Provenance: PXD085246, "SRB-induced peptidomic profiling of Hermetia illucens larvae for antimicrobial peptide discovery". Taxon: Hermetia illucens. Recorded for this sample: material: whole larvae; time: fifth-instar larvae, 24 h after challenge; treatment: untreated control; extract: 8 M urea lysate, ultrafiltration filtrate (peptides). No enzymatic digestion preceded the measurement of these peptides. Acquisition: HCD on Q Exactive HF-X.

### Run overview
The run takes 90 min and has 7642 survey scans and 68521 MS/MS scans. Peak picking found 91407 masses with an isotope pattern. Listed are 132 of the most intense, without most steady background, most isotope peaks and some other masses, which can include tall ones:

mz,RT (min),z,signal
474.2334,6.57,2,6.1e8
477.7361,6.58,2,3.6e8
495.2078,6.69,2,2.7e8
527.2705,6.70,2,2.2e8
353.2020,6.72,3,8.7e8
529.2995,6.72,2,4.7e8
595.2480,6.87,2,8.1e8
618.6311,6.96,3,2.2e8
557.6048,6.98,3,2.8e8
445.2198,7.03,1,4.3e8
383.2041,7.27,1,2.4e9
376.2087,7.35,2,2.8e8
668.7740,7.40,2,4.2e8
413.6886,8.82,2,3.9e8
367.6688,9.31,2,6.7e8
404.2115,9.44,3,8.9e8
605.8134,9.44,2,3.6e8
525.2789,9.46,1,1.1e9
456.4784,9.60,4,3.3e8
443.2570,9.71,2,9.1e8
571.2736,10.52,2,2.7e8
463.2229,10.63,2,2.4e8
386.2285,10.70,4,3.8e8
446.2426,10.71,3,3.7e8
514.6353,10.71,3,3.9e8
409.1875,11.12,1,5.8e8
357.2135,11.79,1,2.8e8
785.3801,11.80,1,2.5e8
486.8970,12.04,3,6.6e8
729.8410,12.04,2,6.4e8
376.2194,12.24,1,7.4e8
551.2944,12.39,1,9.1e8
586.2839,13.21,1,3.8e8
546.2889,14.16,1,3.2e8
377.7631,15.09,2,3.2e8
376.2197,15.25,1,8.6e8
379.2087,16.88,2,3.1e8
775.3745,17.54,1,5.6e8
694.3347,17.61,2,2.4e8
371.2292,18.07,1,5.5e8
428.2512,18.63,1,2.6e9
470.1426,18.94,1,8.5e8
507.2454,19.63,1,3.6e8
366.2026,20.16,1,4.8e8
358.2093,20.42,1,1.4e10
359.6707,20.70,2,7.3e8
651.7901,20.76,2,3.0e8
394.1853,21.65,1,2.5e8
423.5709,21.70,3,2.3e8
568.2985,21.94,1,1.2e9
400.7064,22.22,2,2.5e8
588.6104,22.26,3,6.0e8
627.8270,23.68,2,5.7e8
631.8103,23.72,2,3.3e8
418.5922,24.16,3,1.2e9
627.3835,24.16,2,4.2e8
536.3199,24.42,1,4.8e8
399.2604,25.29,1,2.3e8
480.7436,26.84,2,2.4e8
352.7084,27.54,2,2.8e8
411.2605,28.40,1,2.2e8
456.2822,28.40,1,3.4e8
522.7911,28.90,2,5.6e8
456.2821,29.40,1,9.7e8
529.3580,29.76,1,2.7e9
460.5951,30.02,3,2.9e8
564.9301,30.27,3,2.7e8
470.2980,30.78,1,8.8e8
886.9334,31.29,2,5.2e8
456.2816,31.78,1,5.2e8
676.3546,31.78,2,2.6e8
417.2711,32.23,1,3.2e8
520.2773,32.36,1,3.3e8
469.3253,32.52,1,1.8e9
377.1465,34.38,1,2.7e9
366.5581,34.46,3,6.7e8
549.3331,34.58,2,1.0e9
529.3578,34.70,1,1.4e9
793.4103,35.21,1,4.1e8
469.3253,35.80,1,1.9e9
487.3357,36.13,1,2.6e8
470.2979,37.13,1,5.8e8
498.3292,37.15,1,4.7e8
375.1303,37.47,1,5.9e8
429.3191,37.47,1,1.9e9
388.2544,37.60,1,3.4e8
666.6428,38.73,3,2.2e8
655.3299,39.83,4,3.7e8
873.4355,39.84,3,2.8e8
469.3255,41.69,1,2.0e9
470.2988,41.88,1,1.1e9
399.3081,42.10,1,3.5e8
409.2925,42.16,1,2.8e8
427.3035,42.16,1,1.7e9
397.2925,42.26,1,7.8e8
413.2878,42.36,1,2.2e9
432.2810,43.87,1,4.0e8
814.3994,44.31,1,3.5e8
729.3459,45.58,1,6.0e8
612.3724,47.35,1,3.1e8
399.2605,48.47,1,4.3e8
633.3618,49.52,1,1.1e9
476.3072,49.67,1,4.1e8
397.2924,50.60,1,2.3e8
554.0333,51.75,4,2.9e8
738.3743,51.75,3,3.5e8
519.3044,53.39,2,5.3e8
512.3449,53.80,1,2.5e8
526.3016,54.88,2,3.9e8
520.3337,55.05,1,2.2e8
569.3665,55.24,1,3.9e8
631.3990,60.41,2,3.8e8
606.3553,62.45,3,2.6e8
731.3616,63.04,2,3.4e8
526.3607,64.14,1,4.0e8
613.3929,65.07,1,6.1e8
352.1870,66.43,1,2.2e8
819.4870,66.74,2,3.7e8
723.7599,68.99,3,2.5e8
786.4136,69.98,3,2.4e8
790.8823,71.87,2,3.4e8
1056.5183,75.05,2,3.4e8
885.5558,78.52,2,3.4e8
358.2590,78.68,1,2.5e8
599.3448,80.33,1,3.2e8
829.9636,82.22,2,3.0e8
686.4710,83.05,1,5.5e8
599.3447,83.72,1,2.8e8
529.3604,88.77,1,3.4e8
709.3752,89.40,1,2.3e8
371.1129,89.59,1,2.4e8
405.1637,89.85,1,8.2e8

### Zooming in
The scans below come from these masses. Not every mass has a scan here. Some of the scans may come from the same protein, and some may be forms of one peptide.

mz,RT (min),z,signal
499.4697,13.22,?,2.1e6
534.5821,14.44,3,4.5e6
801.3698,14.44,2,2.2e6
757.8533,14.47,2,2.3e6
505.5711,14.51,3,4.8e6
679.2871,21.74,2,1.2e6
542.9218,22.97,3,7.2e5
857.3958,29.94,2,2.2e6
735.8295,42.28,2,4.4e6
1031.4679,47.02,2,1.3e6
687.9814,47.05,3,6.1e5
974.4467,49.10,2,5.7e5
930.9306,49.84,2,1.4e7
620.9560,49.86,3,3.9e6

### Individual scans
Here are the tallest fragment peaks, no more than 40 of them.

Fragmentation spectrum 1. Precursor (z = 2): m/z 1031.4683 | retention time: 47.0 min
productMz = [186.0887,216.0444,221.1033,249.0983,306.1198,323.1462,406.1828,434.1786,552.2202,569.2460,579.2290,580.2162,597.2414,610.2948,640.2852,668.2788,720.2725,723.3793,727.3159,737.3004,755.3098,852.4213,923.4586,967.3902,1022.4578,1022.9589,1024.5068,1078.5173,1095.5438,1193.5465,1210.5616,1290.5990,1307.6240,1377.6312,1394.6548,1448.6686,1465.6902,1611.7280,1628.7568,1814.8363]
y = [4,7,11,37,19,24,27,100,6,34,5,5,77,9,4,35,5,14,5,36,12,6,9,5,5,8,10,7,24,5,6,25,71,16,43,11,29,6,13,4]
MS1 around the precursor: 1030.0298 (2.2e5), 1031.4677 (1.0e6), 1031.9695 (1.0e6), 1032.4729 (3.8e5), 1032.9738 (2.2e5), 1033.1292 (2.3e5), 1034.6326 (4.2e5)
Sequence: [Gln->pyro-Glu]-QHGQYASPDATAEIRSFSN
Estimated confidence: 99%
Alternative assignments: n/a
Fragment assignments:
y5 610.2948
y6 723.3793
y7 852.4213
y8 923.4586
y9 1024.5068
y10 1095.5438
y11 1210.5616
y12 1307.6240
y13 1394.6548
y14 1465.6902
y15 1628.7568
b2 249.0983
b3 306.1198
b4 434.1786
b5 597.2414
b6 668.2788
b7 755.3098
b9 967.3902
y10-NH3 1078.5173
y11-NH3 1193.5465
y12-NH3 1290.5990
y13-NH3 1377.6312
y14-NH3 1448.6686
y15-NH3 1611.7280
b5-H2O 579.2290
b5-NH3 580.2162
b7-H2O 737.3004
a2 221.1033
a4 406.1828
a5 569.2460
a6 640.2852
a7 727.3159
precursor-H2O++ 1022.4578
precursor-NH3++ 1022.9589
internal GQ 186.0887
internal HGQ 323.1462

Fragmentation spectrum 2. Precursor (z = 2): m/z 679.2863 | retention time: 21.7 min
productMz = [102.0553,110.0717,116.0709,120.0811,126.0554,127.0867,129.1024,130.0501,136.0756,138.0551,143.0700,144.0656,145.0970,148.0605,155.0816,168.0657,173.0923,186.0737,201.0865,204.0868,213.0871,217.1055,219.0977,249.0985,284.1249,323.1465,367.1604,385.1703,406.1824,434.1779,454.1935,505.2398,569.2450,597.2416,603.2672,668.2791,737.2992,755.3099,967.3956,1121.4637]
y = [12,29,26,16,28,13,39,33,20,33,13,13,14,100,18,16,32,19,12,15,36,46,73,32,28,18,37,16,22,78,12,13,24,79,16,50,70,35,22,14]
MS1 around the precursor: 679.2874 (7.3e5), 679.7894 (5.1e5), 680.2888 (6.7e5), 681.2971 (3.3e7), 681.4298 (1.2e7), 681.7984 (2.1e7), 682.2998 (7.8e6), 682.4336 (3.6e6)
Against scan 1, the neutral mass is about 704.36 Da lighter. The peaks in common include that scan's b2, b4, b5, b6, b7 and b9. Shifted by that mass: scan 1's y7 to 148.0605 (y1 here), y8 to 219.0977 (y2 here), y12 to 603.2672 (y6 here).
Sequence: [Gln->pyro-Glu]-QHGQYASPDATAE
Estimated confidence: 99%
Alternative assignments: n/a
Fragment assignments:
y1 148.0605
y2 219.0977
y6 603.2672
b2 249.0985
b4 434.1779
b5 597.2416
b6 668.2791
b7 755.3099
b9 967.3956
y1-H2O 130.0501
y2-H2O 201.0865
b7-H2O 737.2992
b11-H2O 1121.4637
a4 406.1824
a5 569.2450
internal AT-CO 145.0970
internal AT-H2O 155.0816
internal AT 173.0923
internal PD 213.0871
internal PDA 284.1249
internal HGQ 323.1465
internal PDAT 385.1703
E immonium 102.0553
H immonium 110.0717
Y immonium 136.0756

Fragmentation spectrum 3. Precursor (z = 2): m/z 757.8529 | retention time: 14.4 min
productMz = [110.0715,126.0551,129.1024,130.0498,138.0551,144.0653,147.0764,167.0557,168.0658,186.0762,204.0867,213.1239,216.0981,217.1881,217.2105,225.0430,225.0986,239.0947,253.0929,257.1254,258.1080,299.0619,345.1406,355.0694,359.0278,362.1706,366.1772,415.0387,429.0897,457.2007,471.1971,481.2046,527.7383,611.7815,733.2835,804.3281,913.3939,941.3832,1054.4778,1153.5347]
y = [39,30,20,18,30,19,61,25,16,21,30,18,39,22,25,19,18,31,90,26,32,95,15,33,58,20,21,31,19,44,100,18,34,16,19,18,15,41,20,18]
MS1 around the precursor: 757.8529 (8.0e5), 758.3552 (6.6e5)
Sequence: DHIDHDAHIVSQQ
Estimated confidence: 99%
Alternative assignments: n/a
Fragment assignments:
y1 147.0764
y3 362.1706
b2 253.0929
b3 366.1772
b4 481.2046
b6 733.2835
b7 804.3281
b8 941.3832
b8++ 471.1971
b9 1054.4778
b9++ 527.7383
b10 1153.5347
y1-NH3 130.0498
y2-H2O 257.1254
y2-NH3 258.1080
y3-NH3 345.1406
b11-H2O++ 611.7815
a2 225.0986
a8 913.3939
internal SQ 216.0981
H immonium 110.0715

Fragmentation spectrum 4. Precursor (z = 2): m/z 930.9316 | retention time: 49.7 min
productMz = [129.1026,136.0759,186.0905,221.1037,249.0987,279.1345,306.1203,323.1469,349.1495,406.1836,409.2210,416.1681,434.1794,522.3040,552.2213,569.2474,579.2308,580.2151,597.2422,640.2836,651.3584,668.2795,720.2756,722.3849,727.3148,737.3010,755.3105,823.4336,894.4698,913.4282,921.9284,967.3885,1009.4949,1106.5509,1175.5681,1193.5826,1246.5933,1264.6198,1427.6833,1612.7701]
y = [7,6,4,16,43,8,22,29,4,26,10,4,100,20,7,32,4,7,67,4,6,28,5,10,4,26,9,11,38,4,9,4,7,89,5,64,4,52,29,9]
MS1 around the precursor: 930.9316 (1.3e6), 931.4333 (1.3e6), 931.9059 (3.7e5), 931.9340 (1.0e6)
Compared with scan 1, the neutral mass is about 201.07 Da lighter. Recurring here: that scan's b2, b3, b4, b5, b6, b7 and b9. Moved by the same mass: scan 1's y5 to 409.2210 (y3 here), y6 to 522.3040 (y4 here), y8 to 722.3849 (y6 here), y9 to 823.4336 (y7 here), y10 to 894.4698 (y8 here).
Sequence: [Gln->pyro-Glu]-QHGQYASPDATAEIRSF
Estimated confidence: 99%
Alternative assignments: n/a
Fragment assignments:
y3 409.2210
y4 522.3040
y6 722.3849
y7 823.4336
y8 894.4698
y9 1009.4949
y10 1106.5509
y11 1193.5826
y12 1264.6198
y13 1427.6833
y15 1612.7701
b2 249.0987
b3 306.1203
b4 434.1794
b5 597.2422
b6 668.2795
b7 755.3105
b9 967.3885
y11-H2O 1175.5681
b4-H2O 416.1681
b5-H2O 579.2308
b5-NH3 580.2151
b7-H2O 737.3010
a2 221.1037
a4 406.1836
a5 569.2474
a6 640.2836
a7 727.3148
precursor-H2O++ 921.9284
internal HGQ 323.1469
internal GQY 349.1495
Y immonium 136.0759

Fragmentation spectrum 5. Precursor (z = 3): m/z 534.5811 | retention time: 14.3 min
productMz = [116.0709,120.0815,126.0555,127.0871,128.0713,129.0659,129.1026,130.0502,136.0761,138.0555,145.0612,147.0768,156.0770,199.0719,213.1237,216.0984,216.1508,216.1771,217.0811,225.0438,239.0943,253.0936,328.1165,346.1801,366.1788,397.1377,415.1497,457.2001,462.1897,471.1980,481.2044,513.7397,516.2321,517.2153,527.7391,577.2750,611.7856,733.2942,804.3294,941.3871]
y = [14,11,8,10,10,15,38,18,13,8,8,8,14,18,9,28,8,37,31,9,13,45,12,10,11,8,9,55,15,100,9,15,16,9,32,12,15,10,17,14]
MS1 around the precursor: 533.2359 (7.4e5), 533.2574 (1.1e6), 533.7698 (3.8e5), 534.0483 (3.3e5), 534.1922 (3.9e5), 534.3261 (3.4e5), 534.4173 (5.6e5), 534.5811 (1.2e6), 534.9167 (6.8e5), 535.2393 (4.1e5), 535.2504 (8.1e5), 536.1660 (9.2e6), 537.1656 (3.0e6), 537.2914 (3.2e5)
Against scan 3, this peptide measures about 87.03 Da heavier. Shared peaks include that scan's b2, b3, b4, b6, b7, b8, b8++ and b9++.
Sequence: DHIDHDAHIVSQQS
Estimated confidence: 99%
Alternative assignments: n/a
Fragment assignments:
b2 253.0936
b3 366.1788
b4 481.2044
b6 733.2942
b7 804.3294
b8 941.3871
b8++ 471.1980
b9++ 527.7391
b10++ 577.2750
y2-H2O 216.0984
y2-NH3 217.0811
b8-H2O++ 462.1897
b11-H2O++ 611.7856

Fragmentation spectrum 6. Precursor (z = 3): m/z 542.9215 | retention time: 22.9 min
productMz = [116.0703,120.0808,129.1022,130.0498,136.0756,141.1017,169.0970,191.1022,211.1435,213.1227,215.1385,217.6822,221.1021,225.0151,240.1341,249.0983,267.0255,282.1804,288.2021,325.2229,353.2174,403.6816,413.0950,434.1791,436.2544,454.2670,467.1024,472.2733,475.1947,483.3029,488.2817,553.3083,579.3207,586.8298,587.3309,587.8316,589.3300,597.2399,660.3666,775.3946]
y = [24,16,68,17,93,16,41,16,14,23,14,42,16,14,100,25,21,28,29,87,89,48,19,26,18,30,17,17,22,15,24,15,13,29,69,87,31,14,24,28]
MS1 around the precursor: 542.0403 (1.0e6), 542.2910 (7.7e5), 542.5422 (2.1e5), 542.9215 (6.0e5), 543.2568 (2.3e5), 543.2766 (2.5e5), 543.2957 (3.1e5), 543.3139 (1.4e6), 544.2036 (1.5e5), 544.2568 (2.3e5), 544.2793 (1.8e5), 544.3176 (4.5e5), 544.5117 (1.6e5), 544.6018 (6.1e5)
Against scan 4, the neutral mass is about 234.11 Da lighter. Shared peaks include scan 4's b2, b4 and b5. Moved by the same mass: that scan's y4 to 288.2021 (y2 here), y6 to 488.2817 (y4 here), y7 to 589.3300 (y5 here), y8 to 660.3666 (y6 here), y9 to 775.3946 (y7 here).
Sequence: [Gln->pyro-Glu]-QHGQYASPDATAEIR
Estimated confidence: 99%
Alternative assignments: n/a
Fragment assignments:
y2 288.2021
y4 488.2817
y5 589.3300
y6 660.3666
y7 775.3946
b2 249.0983
b4 434.1791
b5 597.2399
b9-H2O++ 475.1947
a2 221.1021
Y immonium 136.0756

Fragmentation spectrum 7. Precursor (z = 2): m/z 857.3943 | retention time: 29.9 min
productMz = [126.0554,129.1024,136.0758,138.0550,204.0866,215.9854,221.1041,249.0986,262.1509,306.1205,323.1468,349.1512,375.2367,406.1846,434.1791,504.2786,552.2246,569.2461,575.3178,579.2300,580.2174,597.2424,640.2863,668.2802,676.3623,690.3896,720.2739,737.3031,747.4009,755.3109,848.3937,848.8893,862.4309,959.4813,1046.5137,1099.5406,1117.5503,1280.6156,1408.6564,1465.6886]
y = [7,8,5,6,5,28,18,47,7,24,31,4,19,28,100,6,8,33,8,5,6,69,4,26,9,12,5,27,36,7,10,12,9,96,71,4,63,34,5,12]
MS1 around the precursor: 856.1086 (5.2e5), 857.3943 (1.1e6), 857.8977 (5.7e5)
Compared with scan 6, the neutral mass is about 87.03 Da heavier. The peaks in common include that scan's b2, b4 and b5. Shifted by that mass: scan 6's y2 to 375.2367 (y3 here), y4 to 575.3178 (y5 here), y5 to 676.3623 (y6 here), y6 to 747.4009 (y7 here), y7 to 862.4309 (y8 here).
Sequence: [Gln->pyro-Glu]-QHGQYASPDATAEIRS
Estimated confidence: 99%
Alternative assignments: n/a
Fragment assignments:
y2 262.1509
y3 375.2367
y4 504.2786
y5 575.3178
y6 676.3623
y7 747.4009
y8 862.4309
y9 959.4813
y10 1046.5137
y11 1117.5503
y12 1280.6156
y14 1465.6886
b2 249.0986
b3 306.1205
b4 434.1791
b5 597.2424
b6 668.2802
b7 755.3109
y11-H2O 1099.5406
b5-H2O 579.2300
b5-NH3 580.2174
b7-H2O 737.3031
a2 221.1041
a4 406.1846
a5 569.2461
a6 640.2863
precursor-H2O++ 848.3937
precursor-NH3++ 848.8893
internal HGQ 323.1468
internal GQY 349.1512
Y immonium 136.0758

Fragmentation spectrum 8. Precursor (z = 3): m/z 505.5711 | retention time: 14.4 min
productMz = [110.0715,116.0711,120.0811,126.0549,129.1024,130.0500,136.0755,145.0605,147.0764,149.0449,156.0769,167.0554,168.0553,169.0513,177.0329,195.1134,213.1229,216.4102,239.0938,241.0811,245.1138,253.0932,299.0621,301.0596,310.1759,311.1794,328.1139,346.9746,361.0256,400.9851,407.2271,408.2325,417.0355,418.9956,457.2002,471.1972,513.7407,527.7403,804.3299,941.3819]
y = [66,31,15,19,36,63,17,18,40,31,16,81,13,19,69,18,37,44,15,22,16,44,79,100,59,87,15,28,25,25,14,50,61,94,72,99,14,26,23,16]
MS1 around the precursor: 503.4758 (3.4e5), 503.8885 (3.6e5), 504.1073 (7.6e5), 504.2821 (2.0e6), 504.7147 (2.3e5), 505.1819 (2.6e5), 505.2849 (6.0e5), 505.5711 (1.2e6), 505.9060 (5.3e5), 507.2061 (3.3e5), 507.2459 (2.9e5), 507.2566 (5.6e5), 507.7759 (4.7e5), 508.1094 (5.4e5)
The same neutral mass as scan 3, at another charge and at about the same time. Recurring here: that scan's b2, b7, b8, b8++, b9++ and y1.
Sequence: DHIDHDAHIVSQQ
Estimated confidence: 90%
Alternative assignments: n/a
Fragment assignments:
y1 147.0764
b2 253.0932
b7 804.3299
b8 941.3819
b8++ 471.1972
b9++ 527.7403
y1-NH3 130.0500
H immonium 110.0715

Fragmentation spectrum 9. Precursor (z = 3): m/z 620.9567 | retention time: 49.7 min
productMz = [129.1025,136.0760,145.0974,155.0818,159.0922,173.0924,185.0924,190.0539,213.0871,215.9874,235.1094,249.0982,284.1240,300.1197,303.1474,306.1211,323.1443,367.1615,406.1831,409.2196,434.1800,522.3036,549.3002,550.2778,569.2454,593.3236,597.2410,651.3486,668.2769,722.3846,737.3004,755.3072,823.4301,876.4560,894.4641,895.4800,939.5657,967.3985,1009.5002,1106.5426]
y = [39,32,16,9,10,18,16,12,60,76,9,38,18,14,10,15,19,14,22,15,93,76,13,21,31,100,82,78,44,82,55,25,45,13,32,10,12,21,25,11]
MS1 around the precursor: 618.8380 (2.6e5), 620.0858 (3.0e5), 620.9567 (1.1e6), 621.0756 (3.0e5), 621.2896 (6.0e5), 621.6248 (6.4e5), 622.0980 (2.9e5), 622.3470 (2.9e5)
The same neutral mass as scan 4, at another charge and at about the same time. Recurring here: that scan's b9, y3, y4, y6, y7, y8, y9 and y10.
Sequence: [Gln->pyro-Glu]-QHGQYASPDATAEIRSF
Estimated confidence: 99%
Alternative assignments: n/a
Fragment assignments:
y3 409.2196
y4 522.3036
y5 651.3486
y6 722.3846
y7 823.4301
y8 894.4641
y9 1009.5002
y10 1106.5426
b2 249.0982
b3 306.1211
b4 434.1800
b5 597.2410
b6 668.2769
b7 755.3072
b9 967.3985
y2-H2O 235.1094
y8-H2O 876.4560
b7-H2O 737.3004
a4 406.1831
a5 569.2454
internal AT-CO 145.0974
internal AT-H2O 155.0818
internal AT 173.0924
internal SP 185.0924
internal PD 213.0871
internal PDA 284.1240
internal SPD 300.1197
internal HGQ 323.1443
Y immonium 136.0760

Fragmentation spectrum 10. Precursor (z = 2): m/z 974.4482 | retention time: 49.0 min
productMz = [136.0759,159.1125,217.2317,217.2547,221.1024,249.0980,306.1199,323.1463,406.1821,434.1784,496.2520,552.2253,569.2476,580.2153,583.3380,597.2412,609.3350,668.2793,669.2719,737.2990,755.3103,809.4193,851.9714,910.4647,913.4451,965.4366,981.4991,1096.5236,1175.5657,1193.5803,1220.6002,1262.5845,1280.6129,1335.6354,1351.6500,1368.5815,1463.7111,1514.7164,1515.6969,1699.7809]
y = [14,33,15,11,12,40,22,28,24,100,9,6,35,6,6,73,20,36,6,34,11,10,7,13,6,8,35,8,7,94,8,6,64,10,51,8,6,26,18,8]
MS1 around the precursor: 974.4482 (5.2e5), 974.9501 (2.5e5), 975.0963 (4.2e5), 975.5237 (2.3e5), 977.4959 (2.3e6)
Against scan 4, this peptide measures about 87.03 Da heavier. Recurring here: scan 4's b2, b3, b4, b5, b6 and b7. Shifted by that mass: that scan's y3 to 496.2520 (y4 here), y4 to 609.3350 (y5 here), y6 to 809.4193 (y7 here), y7 to 910.4647 (y8 here), y8 to 981.4991 (y9 here).
Sequence: [Gln->pyro-Glu]-QHGQYASPDATAEIRSFS
Estimated confidence: 99%
Alternative assignments: n/a
Fragment assignments:
y4 496.2520
y5 609.3350
y7 809.4193
y8 910.4647
y9 981.4991
y10 1096.5236
y11 1193.5803
y12 1280.6129
y13 1351.6500
y14 1514.7164
y16 1699.7809
b2 249.0980
b3 306.1199
b4 434.1784
b5 597.2412
b6 668.2793
b7 755.3103
y11-H2O 1175.5657
b5-NH3 580.2153
b7-H2O 737.2990
a2 221.1024
a4 406.1821
a5 569.2476
precursor-H2O++ 965.4366
internal HGQ 323.1463
Y immonium 136.0759

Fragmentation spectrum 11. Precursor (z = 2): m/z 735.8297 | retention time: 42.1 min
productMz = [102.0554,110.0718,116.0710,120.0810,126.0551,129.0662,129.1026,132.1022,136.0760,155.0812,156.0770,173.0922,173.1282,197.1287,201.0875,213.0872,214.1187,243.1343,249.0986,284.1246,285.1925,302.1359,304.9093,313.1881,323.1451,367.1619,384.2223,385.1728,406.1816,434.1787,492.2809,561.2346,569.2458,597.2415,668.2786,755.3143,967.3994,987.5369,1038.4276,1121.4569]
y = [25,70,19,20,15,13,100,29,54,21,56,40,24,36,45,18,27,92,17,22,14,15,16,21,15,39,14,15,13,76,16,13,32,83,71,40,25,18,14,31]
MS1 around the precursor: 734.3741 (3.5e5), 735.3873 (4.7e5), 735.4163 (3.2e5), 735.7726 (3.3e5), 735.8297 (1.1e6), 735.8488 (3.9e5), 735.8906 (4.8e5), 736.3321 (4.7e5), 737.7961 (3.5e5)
Relative to scan 2, the neutral mass is about 113.09 Da heavier. Shared peaks include scan 2's b2, b4, b5, b6, b7 and b9.
Sequence: [Gln->pyro-Glu]-QHGQYASPDATAEI
Estimated confidence: 99%
Alternative assignments: n/a
Fragment assignments:
y1 132.1022
b2 249.0986
b4 434.1787
b5 597.2415
b6 668.2786
b7 755.3143
b9 967.3994
b10 1038.4276
y2-H2O 243.1343
b11-H2O 1121.4569
b11-H2O++ 561.2346
a4 406.1816
a5 569.2458
internal AT-H2O 155.0812
internal AT 173.0922
internal AE 201.0875
internal PD 213.0872
internal PDA 284.1246
internal TAE 302.1359
internal HGQ 323.1451
internal PDAT 385.1728
E immonium 102.0554
H immonium 110.0718
Y immonium 136.0760

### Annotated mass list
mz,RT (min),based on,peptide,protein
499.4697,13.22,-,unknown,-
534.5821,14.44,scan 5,DHIDHDAHIVSQQS,Pupal cuticle protein (A0A7R8UKR0)
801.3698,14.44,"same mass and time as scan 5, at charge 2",DHIDHDAHIVSQQS,Pupal cuticle protein (A0A7R8UKR0)
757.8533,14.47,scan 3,DHIDHDAHIVSQQ,Pupal cuticle protein (A0A7R8UKR0)
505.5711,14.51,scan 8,DHIDHDAHIVSQQ,Pupal cuticle protein (A0A7R8UKR0)
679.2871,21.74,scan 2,[Gln->pyro-Glu]-QHGQYASPDATAE,Uncharacterized protein (A0A7R8YZ13)
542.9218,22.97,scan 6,[Gln->pyro-Glu]-QHGQYASPDATAEIR,Uncharacterized protein (A0A7R8YZ13)
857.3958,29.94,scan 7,[Gln->pyro-Glu]-QHGQYASPDATAEIRS,Uncharacterized protein (A0A7R8YZ13)
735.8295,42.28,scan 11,[Gln->pyro-Glu]-QHGQYASPDATAEI,Uncharacterized protein (A0A7R8YZ13)
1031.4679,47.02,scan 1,[Gln->pyro-Glu]-QHGQYASPDATAEIRSFSN,Uncharacterized protein (A0A7R8YZ13)
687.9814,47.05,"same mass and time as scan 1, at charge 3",[Gln->pyro-Glu]-QHGQYASPDATAEIRSFSN,Uncharacterized protein (A0A7R8YZ13)
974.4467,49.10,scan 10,[Gln->pyro-Glu]-QHGQYASPDATAEIRSFS,Uncharacterized protein (A0A7R8YZ13)
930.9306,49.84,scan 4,[Gln->pyro-Glu]-QHGQYASPDATAEIRSF,Uncharacterized protein (A0A7R8YZ13)
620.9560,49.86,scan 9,[Gln->pyro-Glu]-QHGQYASPDATAEIRSF,Uncharacterized protein (A0A7R8YZ13)

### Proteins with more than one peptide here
- Scans 1, 2, 4, 6, 7, 9, 10 and 11: 7 peptides of Uncharacterized protein (HERILL_LOCUS13176, A0A7R8YZ13). These scans cover residues 17-35 of its 132 residues.
- Scans 3, 5 and 8: 2 peptides of Pupal cuticle protein (HERILL_LOCUS5464, A0A7R8UKR0). These scans cover residues 17-30 of its 156 residues.